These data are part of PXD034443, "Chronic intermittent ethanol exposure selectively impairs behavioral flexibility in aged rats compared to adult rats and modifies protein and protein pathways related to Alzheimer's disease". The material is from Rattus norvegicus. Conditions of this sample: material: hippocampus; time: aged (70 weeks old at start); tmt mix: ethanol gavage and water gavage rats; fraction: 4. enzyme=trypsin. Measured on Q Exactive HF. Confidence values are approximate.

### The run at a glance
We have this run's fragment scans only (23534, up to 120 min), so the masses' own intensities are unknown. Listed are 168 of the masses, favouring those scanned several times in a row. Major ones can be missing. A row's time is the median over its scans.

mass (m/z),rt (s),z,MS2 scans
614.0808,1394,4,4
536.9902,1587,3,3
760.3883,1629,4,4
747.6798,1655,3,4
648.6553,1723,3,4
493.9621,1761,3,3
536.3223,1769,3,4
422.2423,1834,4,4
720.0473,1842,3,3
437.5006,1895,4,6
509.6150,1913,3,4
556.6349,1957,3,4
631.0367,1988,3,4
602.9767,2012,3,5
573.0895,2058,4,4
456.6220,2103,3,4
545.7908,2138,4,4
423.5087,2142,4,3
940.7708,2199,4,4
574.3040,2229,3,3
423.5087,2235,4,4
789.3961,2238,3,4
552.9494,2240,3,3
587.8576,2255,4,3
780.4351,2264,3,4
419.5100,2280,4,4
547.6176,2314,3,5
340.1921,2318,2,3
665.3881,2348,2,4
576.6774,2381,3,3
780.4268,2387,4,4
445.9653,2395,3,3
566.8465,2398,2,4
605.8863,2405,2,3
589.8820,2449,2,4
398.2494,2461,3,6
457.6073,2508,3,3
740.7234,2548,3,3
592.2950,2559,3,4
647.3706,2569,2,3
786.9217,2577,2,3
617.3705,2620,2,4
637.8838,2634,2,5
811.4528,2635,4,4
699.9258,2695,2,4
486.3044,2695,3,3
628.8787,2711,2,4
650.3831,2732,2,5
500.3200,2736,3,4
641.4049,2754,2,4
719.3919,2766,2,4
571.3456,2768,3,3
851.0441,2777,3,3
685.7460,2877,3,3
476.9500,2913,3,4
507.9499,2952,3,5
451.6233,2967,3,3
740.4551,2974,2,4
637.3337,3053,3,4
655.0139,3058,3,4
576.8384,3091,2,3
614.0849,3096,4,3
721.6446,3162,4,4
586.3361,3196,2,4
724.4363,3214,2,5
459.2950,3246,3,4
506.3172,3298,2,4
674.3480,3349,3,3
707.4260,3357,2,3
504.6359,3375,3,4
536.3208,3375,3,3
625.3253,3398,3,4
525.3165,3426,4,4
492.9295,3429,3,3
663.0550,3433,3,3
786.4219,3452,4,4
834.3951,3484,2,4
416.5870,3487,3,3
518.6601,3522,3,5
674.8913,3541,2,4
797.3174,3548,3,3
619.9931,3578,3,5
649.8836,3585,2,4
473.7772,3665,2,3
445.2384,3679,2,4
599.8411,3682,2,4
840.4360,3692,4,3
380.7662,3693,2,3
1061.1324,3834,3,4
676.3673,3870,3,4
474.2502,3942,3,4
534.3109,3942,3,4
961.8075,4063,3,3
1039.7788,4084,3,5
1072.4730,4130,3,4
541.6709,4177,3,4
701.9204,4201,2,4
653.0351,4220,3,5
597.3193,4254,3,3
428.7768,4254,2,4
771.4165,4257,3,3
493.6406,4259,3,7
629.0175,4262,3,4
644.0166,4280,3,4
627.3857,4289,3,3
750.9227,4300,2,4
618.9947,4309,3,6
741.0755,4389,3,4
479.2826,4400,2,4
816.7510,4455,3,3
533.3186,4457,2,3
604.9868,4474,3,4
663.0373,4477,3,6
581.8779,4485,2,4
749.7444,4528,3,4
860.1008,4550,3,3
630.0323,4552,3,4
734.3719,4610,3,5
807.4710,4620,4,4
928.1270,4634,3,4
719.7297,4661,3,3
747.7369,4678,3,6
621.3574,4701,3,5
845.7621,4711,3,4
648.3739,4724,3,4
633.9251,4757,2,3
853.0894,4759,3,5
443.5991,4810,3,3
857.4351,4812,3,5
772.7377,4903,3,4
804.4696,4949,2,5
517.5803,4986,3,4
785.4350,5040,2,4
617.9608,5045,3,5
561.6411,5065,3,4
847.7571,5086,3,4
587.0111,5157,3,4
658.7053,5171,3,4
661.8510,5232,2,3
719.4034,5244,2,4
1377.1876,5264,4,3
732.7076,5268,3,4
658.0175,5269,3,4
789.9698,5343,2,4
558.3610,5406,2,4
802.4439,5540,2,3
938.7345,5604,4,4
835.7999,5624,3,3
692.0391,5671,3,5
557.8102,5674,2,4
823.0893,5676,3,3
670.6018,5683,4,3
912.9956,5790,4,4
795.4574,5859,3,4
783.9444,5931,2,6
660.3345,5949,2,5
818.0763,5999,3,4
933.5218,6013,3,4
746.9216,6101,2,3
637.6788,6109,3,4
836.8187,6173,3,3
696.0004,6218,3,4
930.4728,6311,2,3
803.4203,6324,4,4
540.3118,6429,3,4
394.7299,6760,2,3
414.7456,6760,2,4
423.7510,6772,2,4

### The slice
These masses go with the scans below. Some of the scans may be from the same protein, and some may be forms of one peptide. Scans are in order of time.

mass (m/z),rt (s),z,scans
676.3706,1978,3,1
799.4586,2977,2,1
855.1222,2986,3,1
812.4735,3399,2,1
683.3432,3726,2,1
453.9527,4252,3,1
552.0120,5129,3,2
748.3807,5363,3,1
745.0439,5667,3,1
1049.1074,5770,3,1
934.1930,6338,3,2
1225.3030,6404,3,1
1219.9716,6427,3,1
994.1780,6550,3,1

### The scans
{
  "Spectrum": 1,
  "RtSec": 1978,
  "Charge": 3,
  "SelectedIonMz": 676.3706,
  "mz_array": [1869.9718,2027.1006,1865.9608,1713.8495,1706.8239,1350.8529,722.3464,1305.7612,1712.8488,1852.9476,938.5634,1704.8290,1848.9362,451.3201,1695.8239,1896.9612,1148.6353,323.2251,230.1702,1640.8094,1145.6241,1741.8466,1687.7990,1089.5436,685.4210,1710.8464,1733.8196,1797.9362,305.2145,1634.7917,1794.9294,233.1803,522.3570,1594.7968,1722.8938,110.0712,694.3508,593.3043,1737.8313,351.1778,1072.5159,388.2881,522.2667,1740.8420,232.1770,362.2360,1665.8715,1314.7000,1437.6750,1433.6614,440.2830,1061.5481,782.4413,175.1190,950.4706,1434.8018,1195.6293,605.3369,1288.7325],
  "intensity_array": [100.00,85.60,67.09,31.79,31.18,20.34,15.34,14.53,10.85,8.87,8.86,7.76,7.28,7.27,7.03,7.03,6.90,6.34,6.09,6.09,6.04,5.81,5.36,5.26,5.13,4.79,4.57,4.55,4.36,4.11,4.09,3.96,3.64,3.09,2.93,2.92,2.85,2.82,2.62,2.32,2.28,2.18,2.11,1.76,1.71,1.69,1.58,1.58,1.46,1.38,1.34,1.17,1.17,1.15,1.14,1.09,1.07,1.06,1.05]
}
Match: [TMTpro]-GC[Carbamidomethyl]AEPNRPGVYAK[TMTpro] (90%)
From: Transmembrane serine protease 5 (Tmprss5, F1LSP0)
Fragment matches:
| m/z | ion |
|---|---|
| 305.2145 | intact tag |
| 362.2360 | b1 |
| 451.3201 | y1 |
| 522.2667 | b2 |
| 522.3570 | y2 |
| 593.3043 | b3 |
| 685.4210 | y3 |
| 694.3508 | a4 |
| 722.3464 | b4 |
| 938.5634 | y6 |
| 1061.5481 | a7 |
| 1072.5159 | b7-NH3 |
| 1089.5436 | b7 |
| 1288.7325 | y9-NH3 |
| 1305.7612 | y9 |
| 1434.8018 | y10 |
| 1665.8715 | y12 |
| 2027.1006 | parent |

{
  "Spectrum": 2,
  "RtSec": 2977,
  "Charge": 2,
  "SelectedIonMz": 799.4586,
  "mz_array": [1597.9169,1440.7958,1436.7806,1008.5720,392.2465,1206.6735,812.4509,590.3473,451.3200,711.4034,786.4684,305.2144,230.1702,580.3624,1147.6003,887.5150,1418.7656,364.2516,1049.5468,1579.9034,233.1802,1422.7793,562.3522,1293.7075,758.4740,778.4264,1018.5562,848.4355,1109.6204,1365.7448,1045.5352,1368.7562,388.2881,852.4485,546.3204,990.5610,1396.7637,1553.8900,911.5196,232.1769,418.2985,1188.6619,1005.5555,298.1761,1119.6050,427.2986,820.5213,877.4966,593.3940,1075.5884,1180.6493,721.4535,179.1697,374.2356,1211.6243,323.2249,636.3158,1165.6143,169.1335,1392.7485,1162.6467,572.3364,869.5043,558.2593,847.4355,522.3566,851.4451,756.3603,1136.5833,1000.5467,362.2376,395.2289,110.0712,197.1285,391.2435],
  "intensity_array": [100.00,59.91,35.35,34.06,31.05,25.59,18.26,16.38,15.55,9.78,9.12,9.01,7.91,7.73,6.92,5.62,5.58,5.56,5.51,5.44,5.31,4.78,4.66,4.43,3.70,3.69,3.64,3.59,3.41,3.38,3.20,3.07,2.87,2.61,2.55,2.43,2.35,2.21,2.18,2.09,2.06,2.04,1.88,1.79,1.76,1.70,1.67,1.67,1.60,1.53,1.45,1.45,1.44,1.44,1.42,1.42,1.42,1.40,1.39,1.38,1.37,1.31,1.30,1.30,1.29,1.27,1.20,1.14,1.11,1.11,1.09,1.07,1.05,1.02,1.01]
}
Match: [TMTpro]-SPTPVTMEK[TMTpro] (99%)
From: Transmembrane protein 100 (Tmem100, Q569C0)
Fragment matches:
| m/z | ion |
|---|---|
| 298.1761 | internal-TPV |
| 305.2144 | intact tag |
| 364.2516 | a1 |
| 392.2465 | b1 |
| 395.2289 | internal-PTPV |
| 451.3200 | y1 |
| 558.2593 | internal-PVTME |
| 562.3522 | a3 |
| 572.3364 | b3-H2O |
| 580.3624 | y2 |
| 590.3473 | b3 |
| 711.4034 | y3 |
| 758.4740 | a5 |
| 786.4684 | b5 |
| 812.4509 | y4 |
| 869.5043 | b6-H2O |
| 887.5150 | b6 |
| 911.5196 | y5 |
| 990.5610 | y6-H2O |
| 1000.5467 | b7-H2O |
| 1008.5720 | y6 |
| 1018.5562 | b7 |
| 1109.6204 | y7 |
| 1119.6050 | a8 |
| 1147.6003 | b8 |
| 1188.6619 | y8-H2O |
| 1206.6735 | y8 |
| 1597.9169 | parent |

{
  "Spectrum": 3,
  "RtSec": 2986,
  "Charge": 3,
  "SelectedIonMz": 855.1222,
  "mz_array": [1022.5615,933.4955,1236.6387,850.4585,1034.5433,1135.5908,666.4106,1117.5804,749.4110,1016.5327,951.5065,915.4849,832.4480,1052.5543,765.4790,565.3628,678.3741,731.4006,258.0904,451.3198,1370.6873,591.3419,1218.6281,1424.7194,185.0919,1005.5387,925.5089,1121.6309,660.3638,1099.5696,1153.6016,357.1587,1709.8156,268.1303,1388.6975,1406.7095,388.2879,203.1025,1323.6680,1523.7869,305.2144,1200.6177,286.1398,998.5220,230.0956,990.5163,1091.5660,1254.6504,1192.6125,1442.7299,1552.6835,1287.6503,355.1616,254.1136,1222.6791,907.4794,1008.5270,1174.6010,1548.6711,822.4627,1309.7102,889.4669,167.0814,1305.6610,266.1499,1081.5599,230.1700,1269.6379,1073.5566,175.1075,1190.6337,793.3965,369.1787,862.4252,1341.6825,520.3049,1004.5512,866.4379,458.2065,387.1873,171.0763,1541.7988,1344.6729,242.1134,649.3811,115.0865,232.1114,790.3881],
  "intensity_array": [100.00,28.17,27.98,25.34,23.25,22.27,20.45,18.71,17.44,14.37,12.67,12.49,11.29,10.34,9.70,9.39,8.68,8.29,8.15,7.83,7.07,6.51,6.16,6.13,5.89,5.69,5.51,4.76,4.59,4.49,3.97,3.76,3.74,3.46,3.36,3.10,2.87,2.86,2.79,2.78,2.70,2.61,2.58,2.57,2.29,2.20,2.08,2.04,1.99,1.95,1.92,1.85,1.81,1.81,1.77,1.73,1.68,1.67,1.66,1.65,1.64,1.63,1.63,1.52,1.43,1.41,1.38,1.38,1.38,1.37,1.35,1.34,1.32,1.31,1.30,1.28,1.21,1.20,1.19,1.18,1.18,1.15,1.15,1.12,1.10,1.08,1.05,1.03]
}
Match: [TMTpro]-GTGASATTTTTSTVPC[Carbamidomethyl]VTNK[TMTpro] (99%)
From: Poly(rC) binding protein 2 (Pcbp2, A0A8I6AP00)
Fragment matches:
| m/z | ion |
|---|---|
| 175.1075 | internal-TT-CO |
| 185.0919 | internal-TT-H2O |
| 203.1025 | internal-TT |
| 230.0956 | internal-PC[Carbamidomethyl]-CO |
| 258.0904 | internal-PC[Carbamidomethyl] |
| 305.2144 | intact tag |
| 357.1587 | internal-VPC[Carbamidomethyl] |
| 451.3198 | y1 |
| 458.2065 | internal-TVPC[Carbamidomethyl] |
| 520.3049 | b3 |
| 565.3628 | y2 |
| 591.3419 | b4 |
| 649.3811 | y3-NH3 |
| 660.3638 | b5-H2O |
| 666.4106 | y3 |
| 678.3741 | b5 |
| 731.4006 | b6-H2O |
| 749.4110 | b6 |
| 765.4790 | y4 |
| 822.4627 | a7 |
| 832.4480 | b7-H2O |
| 850.4585 | b7 |
| 925.5089 | y5 |
| 933.4955 | b8-H2O |
| 951.5065 | b8 |
| 1004.5512 | y6-H2O |
| 1005.5387 | y6-NH3 |
| 1022.5615 | y6 |
| 1034.5433 | b9-H2O |
| 1052.5543 | b9 |
| 1121.6309 | y7 |
| 1135.5908 | b10-H2O |
| 1153.6016 | b10 |
| 1222.6791 | y8 |
| 1236.6387 | b11-H2O |
| 1254.6504 | b11 |
| 1309.7102 | y9 |
| 1323.6680 | b12-H2O |
| 1341.6825 | b12 |
| 1424.7194 | b13-H2O |
| 1442.7299 | b13 |
| 1523.7869 | b14-H2O |
| 1541.7988 | b14 |

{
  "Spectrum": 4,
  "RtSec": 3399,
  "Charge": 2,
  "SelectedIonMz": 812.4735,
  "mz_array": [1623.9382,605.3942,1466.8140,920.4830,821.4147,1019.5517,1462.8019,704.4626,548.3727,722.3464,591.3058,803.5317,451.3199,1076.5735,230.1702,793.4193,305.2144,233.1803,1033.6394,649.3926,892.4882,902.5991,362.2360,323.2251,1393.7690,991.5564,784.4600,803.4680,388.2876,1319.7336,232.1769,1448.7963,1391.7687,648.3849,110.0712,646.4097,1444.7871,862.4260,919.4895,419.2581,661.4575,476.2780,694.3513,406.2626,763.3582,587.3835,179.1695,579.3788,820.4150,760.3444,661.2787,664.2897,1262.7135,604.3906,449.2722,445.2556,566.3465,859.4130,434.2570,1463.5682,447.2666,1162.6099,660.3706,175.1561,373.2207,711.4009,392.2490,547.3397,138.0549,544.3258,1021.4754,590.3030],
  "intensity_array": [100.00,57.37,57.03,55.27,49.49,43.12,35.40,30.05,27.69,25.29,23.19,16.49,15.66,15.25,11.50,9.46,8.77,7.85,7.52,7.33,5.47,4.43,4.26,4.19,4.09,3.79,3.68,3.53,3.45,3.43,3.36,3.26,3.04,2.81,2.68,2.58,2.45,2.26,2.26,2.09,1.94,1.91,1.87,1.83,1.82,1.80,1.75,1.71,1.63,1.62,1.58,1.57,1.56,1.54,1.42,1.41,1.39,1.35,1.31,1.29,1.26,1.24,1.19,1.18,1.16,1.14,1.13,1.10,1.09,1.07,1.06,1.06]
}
Match: [TMTpro]-GGGDMVVVGPK[TMTpro] (99%)
From: Tudor and KH domain-containing protein (Tdrkh, A6K2Q7)
Fragment matches:
| m/z | ion |
|---|---|
| 305.2144 | intact tag |
| 362.2360 | b1 |
| 419.2581 | b2 |
| 451.3199 | y1 |
| 476.2780 | b3 |
| 548.3727 | y2 |
| 587.3835 | y3-H2O |
| 591.3058 | b4 |
| 605.3942 | y3 |
| 694.3513 | a5 |
| 704.4626 | y4 |
| 722.3464 | b5 |
| 793.4193 | a6 |
| 803.4680 | parent-H2O(2+) |
| 803.5317 | y5 |
| 821.4147 | b6 |
| 892.4882 | a7 |
| 902.5991 | y6 |
| 920.4830 | b7 |
| 991.5564 | a8 |
| 1019.5517 | b8 |
| 1033.6394 | y7 |
| 1076.5735 | b9 |
| 1262.7135 | y10 |
| 1623.9382 | parent |

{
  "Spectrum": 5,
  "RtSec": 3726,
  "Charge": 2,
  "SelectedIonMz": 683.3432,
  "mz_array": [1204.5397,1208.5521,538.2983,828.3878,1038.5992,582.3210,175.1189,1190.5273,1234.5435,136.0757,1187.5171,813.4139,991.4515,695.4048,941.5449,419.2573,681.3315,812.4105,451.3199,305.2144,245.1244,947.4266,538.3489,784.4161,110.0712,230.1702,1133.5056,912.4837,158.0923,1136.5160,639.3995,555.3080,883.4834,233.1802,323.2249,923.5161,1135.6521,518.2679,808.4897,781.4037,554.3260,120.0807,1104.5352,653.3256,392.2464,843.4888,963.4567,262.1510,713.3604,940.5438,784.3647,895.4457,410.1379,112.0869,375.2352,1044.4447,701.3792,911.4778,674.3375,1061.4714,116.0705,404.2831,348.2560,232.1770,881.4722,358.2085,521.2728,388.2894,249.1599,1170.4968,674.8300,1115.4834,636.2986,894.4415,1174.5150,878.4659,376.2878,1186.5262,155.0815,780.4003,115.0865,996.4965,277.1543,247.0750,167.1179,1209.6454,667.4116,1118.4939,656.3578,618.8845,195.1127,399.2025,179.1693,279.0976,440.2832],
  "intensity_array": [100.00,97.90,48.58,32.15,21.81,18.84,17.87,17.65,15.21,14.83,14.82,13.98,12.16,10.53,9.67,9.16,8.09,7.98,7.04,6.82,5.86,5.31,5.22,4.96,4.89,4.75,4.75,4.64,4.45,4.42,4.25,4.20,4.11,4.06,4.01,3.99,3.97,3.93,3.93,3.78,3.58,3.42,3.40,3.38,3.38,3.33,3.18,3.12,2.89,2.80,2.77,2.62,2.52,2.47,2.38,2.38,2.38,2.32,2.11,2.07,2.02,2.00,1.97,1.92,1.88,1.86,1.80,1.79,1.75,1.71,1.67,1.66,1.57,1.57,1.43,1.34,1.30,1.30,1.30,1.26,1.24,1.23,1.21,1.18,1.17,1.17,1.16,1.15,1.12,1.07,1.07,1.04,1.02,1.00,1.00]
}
Match: [TMTpro]-NYMDYLSR (99%)
From: Exocyst complex component 1 (Exoc1, A0A8I5ZLJ5)
Fragment matches:
| m/z | ion |
|---|---|
| 112.0869 | immonium R-NH3 |
| 136.0757 | immonium Y |
| 158.0923 | y1-NH3 |
| 175.1189 | y1 |
| 245.1244 | y2-NH3 |
| 262.1510 | y2 |
| 305.2144 | intact tag |
| 358.2085 | y3-NH3 |
| 375.2352 | y3 |
| 410.1379 | internal-YMD |
| 419.2573 | b1 |
| 521.2728 | y4-NH3 |
| 538.2983 | y4 |
| 554.3260 | a2 |
| 582.3210 | b2 |
| 636.2986 | y5-NH3 |
| 653.3256 | y5 |
| 674.3375 | parent-H2O(2+) |
| 674.8300 | parent-NH3(2+) |
| 713.3604 | b3 |
| 784.3647 | y6 |
| 828.3878 | b4 |
| 947.4266 | y7 |
| 963.4567 | a5 |
| 991.4515 | b5 |
| 1104.5352 | b6 |

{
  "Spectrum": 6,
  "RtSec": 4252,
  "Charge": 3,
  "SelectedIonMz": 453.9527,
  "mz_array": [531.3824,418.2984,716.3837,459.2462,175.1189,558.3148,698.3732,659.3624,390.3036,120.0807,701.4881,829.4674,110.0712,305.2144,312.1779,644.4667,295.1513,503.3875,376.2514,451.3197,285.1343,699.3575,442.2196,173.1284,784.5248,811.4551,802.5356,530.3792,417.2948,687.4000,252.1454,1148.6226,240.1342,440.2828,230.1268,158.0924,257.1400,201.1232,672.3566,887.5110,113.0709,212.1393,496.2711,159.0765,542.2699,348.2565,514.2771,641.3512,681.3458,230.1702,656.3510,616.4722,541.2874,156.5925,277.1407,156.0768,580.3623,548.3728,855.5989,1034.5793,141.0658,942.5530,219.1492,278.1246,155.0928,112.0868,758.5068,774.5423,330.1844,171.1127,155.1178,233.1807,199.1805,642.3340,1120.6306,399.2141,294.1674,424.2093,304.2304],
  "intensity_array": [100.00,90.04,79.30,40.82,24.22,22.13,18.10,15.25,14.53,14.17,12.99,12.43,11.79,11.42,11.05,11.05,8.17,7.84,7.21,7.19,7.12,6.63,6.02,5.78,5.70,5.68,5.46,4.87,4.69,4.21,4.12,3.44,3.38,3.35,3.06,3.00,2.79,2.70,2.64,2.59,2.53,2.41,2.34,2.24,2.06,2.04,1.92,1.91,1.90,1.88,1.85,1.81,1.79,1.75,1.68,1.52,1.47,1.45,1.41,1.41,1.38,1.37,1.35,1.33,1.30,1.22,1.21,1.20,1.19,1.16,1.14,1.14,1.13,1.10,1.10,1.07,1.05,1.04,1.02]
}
Match: [TMTpro]-LLIGTVFHR (99%)
From: Serum paraoxonase/arylesterase 1 (Pon1, P55159)
Fragment matches:
| m/z | ion |
|---|---|
| 110.0712 | immonium H |
| 112.0868 | immonium R-NH3 |
| 120.0807 | immonium F |
| 141.0658 | internal-GT-H2O |
| 156.5925 | y2(2+) |
| 158.0924 | y1-NH3 |
| 159.0765 | internal-GT |
| 171.1127 | internal-IG |
| 173.1284 | internal-TV-CO |
| 175.1189 | y1 |
| 201.1232 | internal-TV |
| 230.1268 | y3(2+) |
| 257.1400 | internal-FH-CO |
| 285.1343 | internal-FH |
| 294.1674 | y2-H2O |
| 295.1513 | y2-NH3 |
| 305.2144 | intact tag |
| 312.1779 | y2 |
| 330.1844 | y5(2+) |
| 390.3036 | a1 |
| 418.2984 | b1 |
| 442.2196 | y3-NH3 |
| 459.2462 | y3 |
| 503.3875 | a2 |
| 531.3824 | b2 |
| 541.2874 | y4-NH3 |
| 558.3148 | y4 |
| 616.4722 | a3 |
| 641.3512 | y5-H2O |
| 642.3340 | y5-NH3 |
| 644.4667 | b3 |
| 659.3624 | y5 |
| 698.3732 | y6-H2O |
| 699.3575 | y6-NH3 |
| 701.4881 | b4 |
| 716.3837 | y6 |
| 774.5423 | a5 |
| 784.5248 | b5-H2O |
| 802.5356 | b5 |
| 811.4551 | y7-H2O |
| 829.4674 | y7 |
| 942.5530 | y8 |

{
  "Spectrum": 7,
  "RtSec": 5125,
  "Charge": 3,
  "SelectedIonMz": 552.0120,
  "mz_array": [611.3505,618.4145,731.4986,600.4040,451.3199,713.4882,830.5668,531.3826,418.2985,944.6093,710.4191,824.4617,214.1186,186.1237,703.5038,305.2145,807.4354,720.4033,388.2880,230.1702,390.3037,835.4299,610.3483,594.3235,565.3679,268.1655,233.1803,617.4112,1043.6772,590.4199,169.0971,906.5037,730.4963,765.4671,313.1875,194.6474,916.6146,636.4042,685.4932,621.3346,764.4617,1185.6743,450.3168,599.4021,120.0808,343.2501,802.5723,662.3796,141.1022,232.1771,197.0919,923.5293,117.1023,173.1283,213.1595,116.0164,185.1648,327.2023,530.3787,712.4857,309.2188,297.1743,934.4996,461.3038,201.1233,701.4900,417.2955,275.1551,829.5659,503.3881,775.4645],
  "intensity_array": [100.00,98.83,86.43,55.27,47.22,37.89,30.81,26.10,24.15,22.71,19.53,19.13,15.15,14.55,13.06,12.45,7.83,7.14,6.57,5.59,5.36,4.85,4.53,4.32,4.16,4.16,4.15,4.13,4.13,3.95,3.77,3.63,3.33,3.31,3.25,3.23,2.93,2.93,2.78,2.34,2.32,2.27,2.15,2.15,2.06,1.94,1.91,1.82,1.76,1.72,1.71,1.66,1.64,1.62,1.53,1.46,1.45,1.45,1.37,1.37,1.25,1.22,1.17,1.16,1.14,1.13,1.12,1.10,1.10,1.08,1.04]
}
Match: [TMTpro]-LLSIVNVC[Carbamidomethyl]K[TMTpro] (99%)
From: Exocyst complex component 1 (Exoc1, A0A8I5ZLJ5)
Fragment matches:
| m/z | ion |
|---|---|
| 173.1283 | internal-LS-CO |
| 185.1648 | internal-IV-CO |
| 186.1237 | internal-VN-CO |
| 201.1233 | internal-LS |
| 213.1595 | internal-IV |
| 214.1186 | internal-VN |
| 305.2145 | intact tag |
| 313.1875 | internal-VNV |
| 327.2023 | internal-IVN |
| 390.3037 | a1 |
| 418.2985 | b1 |
| 451.3199 | y1 |
| 503.3881 | a2 |
| 531.3826 | b2 |
| 590.4199 | a3 |
| 594.3235 | y2-NH3 |
| 600.4040 | b3-H2O |
| 611.3505 | y2 |
| 618.4145 | b3 |
| 703.5038 | a4 |
| 710.4191 | y3 |
| 713.4882 | b4-H2O |
| 731.4986 | b4 |
| 802.5723 | a5 |
| 807.4354 | y4-NH3 |
| 824.4617 | y4 |
| 830.5668 | b5 |
| 906.5037 | y5-NH3 |
| 916.6146 | a6 |
| 923.5293 | y5 |
| 944.6093 | b6 |
| 1043.6772 | b7 |

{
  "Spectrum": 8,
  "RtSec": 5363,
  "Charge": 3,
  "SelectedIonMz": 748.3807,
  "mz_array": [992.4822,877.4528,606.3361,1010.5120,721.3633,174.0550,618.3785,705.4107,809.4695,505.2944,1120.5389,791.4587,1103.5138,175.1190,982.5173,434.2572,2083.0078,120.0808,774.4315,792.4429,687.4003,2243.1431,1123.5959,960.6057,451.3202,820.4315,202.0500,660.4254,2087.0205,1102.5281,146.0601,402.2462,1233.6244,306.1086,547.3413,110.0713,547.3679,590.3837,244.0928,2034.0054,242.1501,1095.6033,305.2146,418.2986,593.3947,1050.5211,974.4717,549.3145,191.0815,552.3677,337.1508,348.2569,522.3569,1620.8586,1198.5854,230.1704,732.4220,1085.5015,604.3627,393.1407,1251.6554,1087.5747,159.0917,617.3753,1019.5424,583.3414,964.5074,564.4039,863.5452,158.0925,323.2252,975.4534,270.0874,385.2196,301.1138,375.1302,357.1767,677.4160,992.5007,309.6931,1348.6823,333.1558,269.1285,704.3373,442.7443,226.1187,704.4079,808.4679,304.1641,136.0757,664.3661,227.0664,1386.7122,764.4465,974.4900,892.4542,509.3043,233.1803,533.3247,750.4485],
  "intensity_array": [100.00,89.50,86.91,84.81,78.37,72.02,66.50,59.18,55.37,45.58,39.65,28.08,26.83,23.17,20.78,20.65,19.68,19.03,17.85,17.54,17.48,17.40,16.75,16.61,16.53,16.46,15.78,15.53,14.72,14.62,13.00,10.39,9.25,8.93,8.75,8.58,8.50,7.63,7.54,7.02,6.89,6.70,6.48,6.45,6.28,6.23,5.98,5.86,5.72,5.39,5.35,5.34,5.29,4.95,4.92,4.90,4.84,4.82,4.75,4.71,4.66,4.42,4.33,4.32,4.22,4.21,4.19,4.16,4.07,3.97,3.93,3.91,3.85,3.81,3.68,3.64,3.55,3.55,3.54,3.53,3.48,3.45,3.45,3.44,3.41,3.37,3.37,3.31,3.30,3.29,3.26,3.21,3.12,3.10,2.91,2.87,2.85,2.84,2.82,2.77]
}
Match: [TMTpro]-EALSSW[Dioxidation]LQDGVDGFQVR (90%)
From: Amino acid transporter heavy chain SLC3A2 (Slc3a2, Q794F9)
Fragment matches:
| m/z | ion |
|---|---|
| 120.0808 | immonium F |
| 158.0925 | y1-NH3 |
| 159.0917 | immonium W |
| 175.1190 | y1 |
| 242.1501 | internal-LQ |
| 244.0928 | internal-QD |
| 301.1138 | internal-QDG |
| 305.2146 | intact tag |
| 306.1086 | internal-SW[Dioxidation] |
| 333.1558 | internal-GFQ |
| 357.1767 | internal-LQD |
| 375.1302 | internal-SSW[Dioxidation]-H2O |
| 385.2196 | y3-NH3 |
| 393.1407 | internal-SSW[Dioxidation] |
| 402.2462 | y3 |
| 434.2572 | b1 |
| 505.2944 | b2 |
| 549.3145 | y4 |
| 590.3837 | a3 |
| 606.3361 | y5 |
| 618.3785 | b3 |
| 677.4160 | a4 |
| 687.4003 | b4-H2O |
| 704.3373 | y6-NH3 |
| 705.4107 | b4 |
| 721.3633 | y6 |
| 764.4465 | a5 |
| 774.4315 | b5-H2O |
| 792.4429 | b5 |
| 820.4315 | y7 |
| 877.4528 | y8 |
| 974.4717 | y9-H2O |
| 975.4534 | y9-NH3 |
| 982.5173 | a6 |
| 992.4822 | y9 |
| 992.5007 | b6-H2O |
| 1010.5120 | b6 |
| 1095.6033 | a7 |
| 1102.5281 | y10-H2O |
| 1103.5138 | y10-NH3 |
| 1120.5389 | y10 |
| 1123.5959 | b7 |
| 1233.6244 | y11 |
| 1251.6554 | b8 |
| 1348.6823 | b9-H2O |

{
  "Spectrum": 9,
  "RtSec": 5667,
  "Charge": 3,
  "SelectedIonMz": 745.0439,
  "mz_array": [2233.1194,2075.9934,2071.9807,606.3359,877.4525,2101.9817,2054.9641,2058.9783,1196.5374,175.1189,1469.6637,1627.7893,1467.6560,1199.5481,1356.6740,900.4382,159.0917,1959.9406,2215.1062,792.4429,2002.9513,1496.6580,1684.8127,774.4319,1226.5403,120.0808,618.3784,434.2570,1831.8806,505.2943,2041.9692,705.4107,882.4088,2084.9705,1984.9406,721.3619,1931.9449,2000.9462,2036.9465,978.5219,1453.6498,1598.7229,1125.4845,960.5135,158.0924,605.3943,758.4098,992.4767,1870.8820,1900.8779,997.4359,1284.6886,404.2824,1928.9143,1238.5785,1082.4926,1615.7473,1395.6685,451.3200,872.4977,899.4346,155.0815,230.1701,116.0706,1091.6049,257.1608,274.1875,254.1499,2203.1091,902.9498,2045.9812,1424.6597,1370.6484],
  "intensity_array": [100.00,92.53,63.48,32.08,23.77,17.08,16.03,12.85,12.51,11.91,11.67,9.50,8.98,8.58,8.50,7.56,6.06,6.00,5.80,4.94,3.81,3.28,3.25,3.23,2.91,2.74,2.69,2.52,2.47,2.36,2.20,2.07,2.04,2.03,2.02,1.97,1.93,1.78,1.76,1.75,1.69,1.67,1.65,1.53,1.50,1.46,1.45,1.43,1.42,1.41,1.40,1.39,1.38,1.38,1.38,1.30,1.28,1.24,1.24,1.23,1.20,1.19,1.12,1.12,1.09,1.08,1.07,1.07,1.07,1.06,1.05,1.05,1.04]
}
Compared with scan 8, this peptide measures about 10.01 Da lighter. Recurring here: scan 8's b2, b3, b4, b5, y1, y5, y6 and y8.
Match: [TMTpro]-EALSSWLQDGVDGFQVR + a sodium ion in place of a proton (+21.982 Da) (site open) (90%)
From: Amino acid transporter heavy chain SLC3A2 (Slc3a2, Q794F9)
Fragment matches:
| m/z | ion |
|---|---|
| 120.0808 | immonium F |
| 158.0924 | y1-NH3 |
| 159.0917 | immonium W |
| 175.1189 | y1 |
| 257.1608 | y2-NH3 |
| 274.1875 | y2 |
| 434.2570 | b1 |
| 505.2943 | b2 |
| 606.3359 | y5 |
| 618.3784 | b3 |
| 705.4107 | b4 |
| 721.3619 | y6 |
| 774.4319 | b5-H2O |
| 792.4429 | b5 |
| 877.4525 | y8 |
| 900.4382 | y16(2+) |
| 960.5135 | b6-H2O |
| 978.5219 | b6 |
| 997.4359 | y9-NH3 |
| 1091.6049 | b7 |
| 1125.4845 | y10-NH3 |
| 1238.5785 | y11-NH3 |
| 1356.6740 | b9 |
| 1424.6597 | y12-NH3 |
| 1598.7229 | y14-NH3 |
| 1615.7473 | y14 |
| 1627.7893 | b12 |
| 1684.8127 | b13 |
| 1831.8806 | b14 |
| 1931.9449 | a15 |
| 1959.9406 | b15 |
| 2041.9692 | b16-NH3 |
| 2233.1194 | parent |

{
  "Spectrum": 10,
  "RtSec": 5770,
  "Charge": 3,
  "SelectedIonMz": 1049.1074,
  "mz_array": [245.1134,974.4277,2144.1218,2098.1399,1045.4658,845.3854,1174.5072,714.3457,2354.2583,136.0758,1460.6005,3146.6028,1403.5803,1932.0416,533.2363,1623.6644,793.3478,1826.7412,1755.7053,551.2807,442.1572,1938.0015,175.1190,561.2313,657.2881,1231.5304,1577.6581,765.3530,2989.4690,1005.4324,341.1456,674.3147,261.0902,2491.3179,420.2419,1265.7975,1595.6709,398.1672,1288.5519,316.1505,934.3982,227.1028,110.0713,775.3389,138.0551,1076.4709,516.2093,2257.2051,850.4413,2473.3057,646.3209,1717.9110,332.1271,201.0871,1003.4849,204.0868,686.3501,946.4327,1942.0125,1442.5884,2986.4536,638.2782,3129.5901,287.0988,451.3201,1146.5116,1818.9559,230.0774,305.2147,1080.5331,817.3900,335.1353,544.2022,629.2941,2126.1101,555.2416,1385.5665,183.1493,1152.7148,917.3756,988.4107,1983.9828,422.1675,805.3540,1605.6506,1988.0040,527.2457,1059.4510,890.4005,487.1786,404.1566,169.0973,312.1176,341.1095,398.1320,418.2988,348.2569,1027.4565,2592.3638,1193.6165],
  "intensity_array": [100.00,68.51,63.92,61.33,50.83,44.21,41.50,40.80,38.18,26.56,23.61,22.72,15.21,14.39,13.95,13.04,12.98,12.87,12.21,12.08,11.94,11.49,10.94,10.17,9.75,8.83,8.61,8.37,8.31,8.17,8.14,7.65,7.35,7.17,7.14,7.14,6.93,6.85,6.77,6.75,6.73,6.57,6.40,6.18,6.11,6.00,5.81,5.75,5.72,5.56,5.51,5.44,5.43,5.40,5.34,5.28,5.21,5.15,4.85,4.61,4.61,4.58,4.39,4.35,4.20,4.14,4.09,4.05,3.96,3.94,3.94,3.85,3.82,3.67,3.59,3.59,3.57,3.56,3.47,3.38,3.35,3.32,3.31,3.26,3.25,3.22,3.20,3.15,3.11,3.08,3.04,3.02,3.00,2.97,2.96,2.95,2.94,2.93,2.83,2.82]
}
Match: [TMTpro]-DMYMEAEGGDGYMAPENGYLMEAAPE (99%)
From: U1 small nuclear ribonucleoprotein 70 kDa (Snrnp70, F7FIU1)
Fragment matches:
| m/z | ion |
|---|---|
| 136.0758 | immonium Y |
| 169.0973 | internal-AP |
| 201.0871 | internal-EA |
| 227.1028 | y2-H2O |
| 230.0774 | internal-GGD |
| 245.1134 | y2 |
| 261.0902 | internal-ME |
| 287.0988 | internal-GGDG |
| 305.2147 | intact tag |
| 316.1505 | y3 |
| 332.1271 | internal-MEA |
| 335.1353 | internal-NGY |
| 341.1456 | internal-PEN |
| 398.1672 | internal-PENG |
| 420.2419 | b1 |
| 551.2807 | b2 |
| 561.2313 | internal-PENGY |
| 674.3147 | internal-PENGYL |
| 686.3501 | a3 |
| 714.3457 | b3 |
| 817.3900 | a4 |
| 845.3854 | b4 |
| 946.4327 | a5 |
| 974.4277 | b5 |
| 1027.4565 | b6-H2O |
| 1045.4658 | b6 |
| 1076.4709 | y10-H2O |
| 1146.5116 | a7 |
| 1174.5072 | b7 |
| 1231.5304 | b8 |
| 1288.5519 | b9 |
| 1385.5665 | b10-H2O |
| 1403.5803 | b10 |
| 1442.5884 | b11-H2O |
| 1460.6005 | b11 |
| 1595.6709 | a12 |
| 1605.6506 | b12-H2O |
| 1623.6644 | b12 |

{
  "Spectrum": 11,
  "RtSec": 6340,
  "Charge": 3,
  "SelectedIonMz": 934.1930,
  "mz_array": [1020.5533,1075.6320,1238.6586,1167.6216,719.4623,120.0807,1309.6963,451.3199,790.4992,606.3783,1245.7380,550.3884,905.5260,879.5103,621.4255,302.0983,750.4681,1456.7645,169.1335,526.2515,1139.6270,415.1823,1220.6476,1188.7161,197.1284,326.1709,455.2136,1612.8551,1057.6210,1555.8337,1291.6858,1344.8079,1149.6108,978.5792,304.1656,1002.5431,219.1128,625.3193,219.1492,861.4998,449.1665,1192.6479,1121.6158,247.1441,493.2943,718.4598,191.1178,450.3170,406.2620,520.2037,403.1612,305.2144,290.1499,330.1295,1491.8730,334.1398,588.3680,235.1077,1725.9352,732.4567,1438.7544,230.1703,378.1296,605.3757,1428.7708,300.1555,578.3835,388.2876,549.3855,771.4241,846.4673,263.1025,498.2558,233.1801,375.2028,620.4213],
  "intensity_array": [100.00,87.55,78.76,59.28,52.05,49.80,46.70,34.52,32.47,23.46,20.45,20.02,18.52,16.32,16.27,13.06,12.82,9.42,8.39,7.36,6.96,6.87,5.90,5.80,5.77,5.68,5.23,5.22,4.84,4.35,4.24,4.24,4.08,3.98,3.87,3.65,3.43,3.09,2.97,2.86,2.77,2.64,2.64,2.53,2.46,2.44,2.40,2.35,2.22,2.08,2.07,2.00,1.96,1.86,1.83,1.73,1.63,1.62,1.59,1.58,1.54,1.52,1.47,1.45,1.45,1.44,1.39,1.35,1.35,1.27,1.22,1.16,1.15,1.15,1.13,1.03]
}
Match: [TMTpro]-TSIIADDFAAFVGLPVEEAVK[TMTpro] (99%)
From: COP9 signalosome complex subunit 8 (Cops8, Q6P4Z9)
Fragment matches:
| m/z | ion |
|---|---|
| 120.0807 | immonium F |
| 169.1335 | internal-PV-CO |
| 191.1178 | internal-FA-CO |
| 197.1284 | internal-PV |
| 219.1128 | internal-FA |
| 219.1492 | internal-FV-CO |
| 235.1077 | internal-DF-CO |
| 247.1441 | internal-FV |
| 263.1025 | internal-DF |
| 290.1499 | internal-FAA |
| 300.1555 | internal-IAD |
| 302.0983 | internal-ADD |
| 304.1656 | internal-FVG |
| 305.2144 | intact tag |
| 326.1709 | internal-PVE |
| 330.1295 | internal-EEA |
| 334.1398 | internal-DFA |
| 375.2028 | internal-AFVG |
| 378.1296 | internal-DDF |
| 406.2620 | b1 |
| 415.1823 | internal-IADD |
| 449.1665 | internal-ADDF |
| 451.3199 | y1 |
| 455.2136 | internal-PVEE |
| 493.2943 | b2 |
| 526.2515 | internal-PVEEA |
| 550.3884 | y2 |
| 578.3835 | a3 |
| 588.3680 | b3-H2O |
| 606.3783 | b3 |
| 621.4255 | y3 |
| 625.3193 | internal-PVEEAV |
| 719.4623 | b4 |
| 732.4567 | y4-H2O |
| 750.4681 | y4 |
| 790.4992 | b5 |
| 861.4998 | y5-H2O |
| 879.5103 | y5 |
| 905.5260 | b6 |
| 978.5792 | y6 |
| 1002.5431 | b7-H2O |
| 1020.5533 | b7 |
| 1057.6210 | y7-H2O |
| 1075.6320 | y7 |
| 1139.6270 | a8 |
| 1149.6108 | b8-H2O |
| 1167.6216 | b8 |
| 1188.7161 | y8 |
| 1220.6476 | b9-H2O |
| 1238.6586 | b9 |
| 1245.7380 | y9 |
| 1291.6858 | b10-H2O |
| 1309.6963 | b10 |
| 1344.8079 | y10 |
| 1428.7708 | a11 |
| 1438.7544 | b11-H2O |
| 1456.7645 | b11 |
| 1491.8730 | y11 |
| 1555.8337 | b12 |
| 1612.8551 | b13 |
| 1725.9352 | b14 |

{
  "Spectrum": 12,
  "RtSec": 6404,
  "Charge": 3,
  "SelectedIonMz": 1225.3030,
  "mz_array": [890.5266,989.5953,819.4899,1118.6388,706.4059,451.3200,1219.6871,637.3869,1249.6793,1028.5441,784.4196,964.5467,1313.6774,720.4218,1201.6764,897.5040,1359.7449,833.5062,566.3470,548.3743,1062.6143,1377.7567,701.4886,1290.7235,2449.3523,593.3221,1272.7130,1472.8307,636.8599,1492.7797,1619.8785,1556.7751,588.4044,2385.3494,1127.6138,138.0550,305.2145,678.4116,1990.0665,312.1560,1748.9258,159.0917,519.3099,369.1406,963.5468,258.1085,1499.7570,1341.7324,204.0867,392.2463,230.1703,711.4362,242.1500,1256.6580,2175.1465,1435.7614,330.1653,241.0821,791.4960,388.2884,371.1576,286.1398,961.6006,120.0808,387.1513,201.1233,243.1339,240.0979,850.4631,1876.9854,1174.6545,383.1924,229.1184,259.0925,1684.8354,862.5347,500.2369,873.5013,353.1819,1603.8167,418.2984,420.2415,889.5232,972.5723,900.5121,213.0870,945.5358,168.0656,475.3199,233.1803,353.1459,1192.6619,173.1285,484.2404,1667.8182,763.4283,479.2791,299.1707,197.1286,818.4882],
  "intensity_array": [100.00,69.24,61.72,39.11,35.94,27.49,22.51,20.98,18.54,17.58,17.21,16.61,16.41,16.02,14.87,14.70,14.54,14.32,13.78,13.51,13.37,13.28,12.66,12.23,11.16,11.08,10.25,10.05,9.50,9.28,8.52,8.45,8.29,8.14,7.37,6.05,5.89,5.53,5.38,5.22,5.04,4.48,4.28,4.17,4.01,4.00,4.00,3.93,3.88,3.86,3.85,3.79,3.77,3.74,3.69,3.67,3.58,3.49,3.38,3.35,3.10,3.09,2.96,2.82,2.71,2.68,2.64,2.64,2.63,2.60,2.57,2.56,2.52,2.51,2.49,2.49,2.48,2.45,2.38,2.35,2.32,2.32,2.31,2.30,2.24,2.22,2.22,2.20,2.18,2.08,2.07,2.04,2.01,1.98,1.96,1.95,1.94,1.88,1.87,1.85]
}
Match: [TMTpro]-SSNLLAVETASLEEQLQGWGEVMLM[Oxidation]ADK[TMTpro] (99%)
From: ADP-ribosylation-like factor 6-interacting protein (Arl6ip1, F7EPD6)
Fragment matches:
| m/z | ion |
|---|---|
| 159.0917 | immonium W |
| 173.1285 | internal-SL-CO |
| 201.1233 | internal-SL |
| 229.1184 | internal-VE |
| 240.0979 | internal-EQ-H2O |
| 241.0821 | internal-EE-H2O |
| 242.1500 | internal-QL |
| 243.1339 | internal-LE |
| 258.1085 | internal-EQ |
| 259.0925 | internal-EE |
| 286.1398 | internal-GEV |
| 299.1707 | internal-LQG |
| 305.2145 | intact tag |
| 312.1560 | internal-VET-H2O |
| 330.1653 | internal-VET |
| 369.1406 | internal-EEQ-H2O |
| 387.1513 | internal-EEQ |
| 392.2463 | b1 |
| 451.3200 | y1 |
| 479.2791 | b2 |
| 500.2369 | internal-LEEQ |
| 566.3470 | y2 |
| 593.3221 | b3 |
| 637.3869 | y3 |
| 678.4116 | a4 |
| 706.4059 | b4 |
| 720.4218 | y4-CH4SO |
| 784.4196 | y4 |
| 791.4960 | a5 |
| 819.4899 | b5 |
| 833.5062 | y5-CH4SO |
| 862.5347 | a6 |
| 873.5013 | b6-NH3 |
| 890.5266 | b6 |
| 897.5040 | y5 |
| 961.6006 | a7 |
| 964.5467 | y6-CH4SO |
| 972.5723 | b7-NH3 |
| 989.5953 | b7 |
| 1028.5441 | y6 |
| 1118.6388 | b8 |
| 1127.6138 | y7 |
| 1192.6619 | y8-CH4SO |
| 1201.6764 | b9-H2O |
| 1219.6871 | b9 |
| 1249.6793 | y9-CH4SO |
| 1256.6580 | y8 |
| 1272.7130 | b10-H2O |
| 1290.7235 | b10 |
| 1313.6774 | y9 |
| 1359.7449 | b11-H2O |
| 1377.7567 | b11 |
| 1435.7614 | y10-CH4SO |
| 1472.8307 | b12-H2O |
| 1492.7797 | y11-CH4SO |
| 1499.7570 | y10 |
| 1556.7751 | y11 |
| 1619.8785 | b13 |
| 1667.8182 | y12-NH3 |
| 1684.8354 | y12 |
| 1748.9258 | b14 |
| 1876.9854 | b15 |
| 1990.0665 | b16 |
| 2175.1465 | b18 |

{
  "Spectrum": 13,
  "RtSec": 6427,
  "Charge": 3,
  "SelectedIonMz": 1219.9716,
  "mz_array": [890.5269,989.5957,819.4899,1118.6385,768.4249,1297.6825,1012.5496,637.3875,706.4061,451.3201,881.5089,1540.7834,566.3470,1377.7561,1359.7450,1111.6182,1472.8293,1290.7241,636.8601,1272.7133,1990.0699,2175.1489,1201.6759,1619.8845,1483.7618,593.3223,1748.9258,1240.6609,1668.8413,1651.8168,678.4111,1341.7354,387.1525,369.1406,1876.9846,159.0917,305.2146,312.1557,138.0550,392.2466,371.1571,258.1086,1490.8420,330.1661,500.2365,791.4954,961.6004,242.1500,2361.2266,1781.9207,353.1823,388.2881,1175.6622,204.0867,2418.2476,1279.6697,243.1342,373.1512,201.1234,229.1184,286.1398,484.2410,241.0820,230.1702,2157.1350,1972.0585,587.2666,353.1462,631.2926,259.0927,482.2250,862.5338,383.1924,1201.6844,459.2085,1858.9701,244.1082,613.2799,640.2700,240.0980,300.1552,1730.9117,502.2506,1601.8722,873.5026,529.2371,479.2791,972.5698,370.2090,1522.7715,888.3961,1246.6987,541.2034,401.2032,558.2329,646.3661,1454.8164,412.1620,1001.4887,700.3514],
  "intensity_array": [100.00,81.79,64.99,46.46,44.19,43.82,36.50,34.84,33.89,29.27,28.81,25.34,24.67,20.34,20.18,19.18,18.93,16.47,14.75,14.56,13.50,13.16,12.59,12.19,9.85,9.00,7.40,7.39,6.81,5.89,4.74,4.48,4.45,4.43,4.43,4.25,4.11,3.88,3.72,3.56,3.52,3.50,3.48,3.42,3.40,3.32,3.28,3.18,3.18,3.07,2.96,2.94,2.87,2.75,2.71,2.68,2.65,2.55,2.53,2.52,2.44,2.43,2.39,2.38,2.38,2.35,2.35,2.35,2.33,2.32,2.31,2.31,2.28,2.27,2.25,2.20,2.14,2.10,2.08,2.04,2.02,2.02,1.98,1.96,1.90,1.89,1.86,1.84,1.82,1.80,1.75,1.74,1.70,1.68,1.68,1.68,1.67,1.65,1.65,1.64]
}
Relative to scan 12, this peptide measures about 15.99 Da lighter. Shared peaks include that scan's b13, b14, b15, b16, b18, y1, y2 and y3. Moved by the same mass: that scan's y4 to 768.4249, y5 to 881.5089, y6 to 1012.5496, y7 to 1111.6182, y8 to 1240.6609.
Match: [TMTpro]-SSNLLAVETASLEEQLQGWGEVMLMADK[TMTpro] (99%)
From: ADP-ribosylation-like factor 6-interacting protein (Arl6ip1, F7EPD6)
Fragment matches:
| m/z | ion |
|---|---|
| 159.0917 | immonium W |
| 201.1234 | internal-SL |
| 229.1184 | internal-VE |
| 240.0980 | internal-EQ-H2O |
| 241.0820 | internal-EE-H2O |
| 242.1500 | internal-QL |
| 243.1342 | internal-LE |
| 244.1082 | internal-GW |
| 258.1086 | internal-EQ |
| 259.0927 | internal-EE |
| 286.1398 | internal-GEV |
| 300.1552 | internal-AVE |
| 305.2146 | intact tag |
| 312.1557 | internal-VET-H2O |
| 330.1661 | internal-VET |
| 369.1406 | internal-EEQ-H2O |
| 370.2090 | internal-QLQ |
| 373.1512 | internal-WGE |
| 387.1525 | internal-EEQ |
| 392.2466 | b1 |
| 401.2032 | internal-AVET |
| 451.3201 | y1 |
| 459.2085 | internal-SLEE |
| 479.2791 | b2 |
| 500.2365 | internal-LEEQ |
| 566.3470 | y2 |
| 593.3223 | b3 |
| 637.3875 | y3 |
| 678.4111 | a4 |
| 706.4061 | b4 |
| 768.4249 | y4 |
| 791.4954 | a5 |
| 819.4899 | b5 |
| 862.5338 | a6 |
| 873.5026 | b6-NH3 |
| 881.5089 | y5 |
| 890.5269 | b6 |
| 961.6004 | a7 |
| 972.5698 | b7-NH3 |
| 989.5957 | b7 |
| 1012.5496 | y6 |
| 1111.6182 | y7 |
| 1118.6385 | b8 |
| 1201.6759 | b9-H2O |
| 1240.6609 | y8 |
| 1272.7133 | b10-H2O |
| 1279.6697 | y9-H2O |
| 1290.7241 | b10 |
| 1297.6825 | y9 |
| 1359.7450 | b11-H2O |
| 1377.7561 | b11 |
| 1472.8293 | b12-H2O |
| 1483.7618 | y10 |
| 1490.8420 | b12 |
| 1522.7715 | y11-H2O |
| 1540.7834 | y11 |
| 1601.8722 | b13-H2O |
| 1619.8845 | b13 |
| 1651.8168 | y12-NH3 |
| 1668.8413 | y12 |
| 1730.9117 | b14-H2O |
| 1748.9258 | b14 |
| 1781.9207 | y13 |
| 1858.9701 | b15-H2O |
| 1876.9846 | b15 |
| 1972.0585 | b16-H2O |
| 1990.0699 | b16 |
| 2157.1350 | b18-H2O |
| 2175.1489 | b18 |
| 2361.2266 | b19 |
| 2418.2476 | b20 |

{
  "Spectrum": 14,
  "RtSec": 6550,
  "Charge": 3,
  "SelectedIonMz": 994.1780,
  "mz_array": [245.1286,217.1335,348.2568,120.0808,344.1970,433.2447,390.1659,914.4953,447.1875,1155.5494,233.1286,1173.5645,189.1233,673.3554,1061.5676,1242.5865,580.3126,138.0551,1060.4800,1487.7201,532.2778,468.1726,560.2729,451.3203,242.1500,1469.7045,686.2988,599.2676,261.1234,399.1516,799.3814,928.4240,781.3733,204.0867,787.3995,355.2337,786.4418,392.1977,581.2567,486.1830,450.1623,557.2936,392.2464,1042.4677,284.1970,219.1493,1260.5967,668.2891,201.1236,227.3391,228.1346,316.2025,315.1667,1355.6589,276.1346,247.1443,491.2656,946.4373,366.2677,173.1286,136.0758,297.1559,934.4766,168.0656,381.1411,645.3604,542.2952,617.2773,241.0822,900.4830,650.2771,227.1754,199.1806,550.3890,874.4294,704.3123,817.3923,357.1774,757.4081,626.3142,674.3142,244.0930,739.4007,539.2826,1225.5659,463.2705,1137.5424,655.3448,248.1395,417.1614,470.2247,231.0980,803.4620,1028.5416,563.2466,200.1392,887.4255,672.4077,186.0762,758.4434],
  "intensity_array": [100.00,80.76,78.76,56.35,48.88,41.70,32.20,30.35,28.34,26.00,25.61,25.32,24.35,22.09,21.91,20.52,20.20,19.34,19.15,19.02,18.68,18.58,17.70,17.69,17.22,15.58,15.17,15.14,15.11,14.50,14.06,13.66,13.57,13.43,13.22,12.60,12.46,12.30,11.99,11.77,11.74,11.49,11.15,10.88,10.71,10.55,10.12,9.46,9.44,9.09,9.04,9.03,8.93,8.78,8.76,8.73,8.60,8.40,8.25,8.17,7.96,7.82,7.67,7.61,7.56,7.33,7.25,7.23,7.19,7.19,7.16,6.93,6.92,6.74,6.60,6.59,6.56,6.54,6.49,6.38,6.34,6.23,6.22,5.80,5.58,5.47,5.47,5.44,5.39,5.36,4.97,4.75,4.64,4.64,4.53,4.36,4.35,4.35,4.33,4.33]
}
Match: EEGTSLSLENLSLNPYEGLLLQFPFVA (90%)
From: Amino acid transporter heavy chain SLC3A2 (Slc3a2, Q794F9)
Fragment matches:
| m/z | ion |
|---|---|
| 120.0808 | immonium F |
| 136.0758 | immonium Y |
| 189.1233 | y2 |
| 231.0980 | a2 |
| 241.0822 | b2-H2O |
| 284.1970 | internal-GLL |
| 297.1559 | internal-NLS-H2O |
| 315.1667 | internal-NLS |
| 344.1970 | internal-PFV |
| 355.2337 | internal-LLQ |
| 357.1774 | internal-LEN |
| 390.1659 | internal-PYE |
| 392.1977 | internal-FPF |
| 399.1516 | b4-H2O |
| 417.1614 | b4 |
| 433.2447 | y4 |
| 447.1875 | internal-PYEG |
| 486.1830 | b5-H2O |
| 491.2656 | internal-FPFV |
| 560.2729 | internal-PYEGL |
| 580.3126 | y5 |
| 599.2676 | b6-H2O |
| 617.2773 | b6 |
| 673.3554 | internal-PYEGLL |
| 686.2988 | b7-H2O |
| 704.3123 | b7 |
| 799.3814 | b8-H2O |
| 817.3923 | b8 |
| 928.4240 | b9-H2O |
| 946.4373 | b9 |
| 1042.4677 | b10-H2O |
| 1060.4800 | b10 |
| 1155.5494 | b11-H2O |
| 1173.5645 | b11 |
| 1242.5865 | b12-H2O |
| 1260.5967 | b12 |
| 1355.6589 | b13-H2O |
| 1469.7045 | b14-H2O |
| 1487.7201 | b14 |

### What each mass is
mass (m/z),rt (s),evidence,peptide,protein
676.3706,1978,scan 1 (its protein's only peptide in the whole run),[TMTpro]-GC[Carbamidomethyl]AEPNRPGVYAK[TMTpro],Tmprss5 (rests on one peptide)
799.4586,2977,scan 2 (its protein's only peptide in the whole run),[TMTpro]-SPTPVTMEK[TMTpro],Tmem100 (rests on one peptide)
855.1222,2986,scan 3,[TMTpro]-GTGASATTTTTSTVPC[Carbamidomethyl]VTNK[TMTpro],Pcbp2
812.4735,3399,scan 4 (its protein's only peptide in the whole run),[TMTpro]-GGGDMVVVGPK[TMTpro],Tdrkh (rests on one peptide)
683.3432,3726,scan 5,[TMTpro]-NYMDYLSR,Exoc1
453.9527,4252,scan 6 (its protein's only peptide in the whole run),[TMTpro]-LLIGTVFHR,Pon1 (rests on one peptide)
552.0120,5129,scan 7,[TMTpro]-LLSIVNVC[Carbamidomethyl]K[TMTpro],Exoc1
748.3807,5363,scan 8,[TMTpro]-EALSSW[Dioxidation]LQDGVDGFQVR,Slc3a2
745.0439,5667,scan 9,[TMTpro]-EALSSWLQDGVDGFQVR + a sodium ion in place of a proton (+21.982 Da) (site open),Slc3a2
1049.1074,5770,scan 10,[TMTpro]-DMYMEAEGGDGYMAPENGYLMEAAPE,Snrnp70
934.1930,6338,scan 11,[TMTpro]-TSIIADDFAAFVGLPVEEAVK[TMTpro],Cops8
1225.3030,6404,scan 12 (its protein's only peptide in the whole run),[TMTpro]-SSNLLAVETASLEEQLQGWGEVMLM[Oxidation]ADK[TMTpro],Arl6ip1 (rests on one peptide)
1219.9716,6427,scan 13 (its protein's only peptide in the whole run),[TMTpro]-SSNLLAVETASLEEQLQGWGEVMLMADK[TMTpro],Arl6ip1 (rests on one peptide)
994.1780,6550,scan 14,EEGTSLSLENLSLNPYEGLLLQFPFVA,Slc3a2

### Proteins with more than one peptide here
- Scans 5 and 7: 2 peptides of Exocyst complex component 1 (Exoc1, A0A8I5ZLJ5). These scans cover residues 20-28 and 434-441 of its 919 residues.
- Scans 8, 9 and 14: 2 peptides of Amino acid transporter heavy chain SLC3A2 (Slc3a2, Q794F9). These scans cover residues 226-242 and 501-527 of its 527 residues.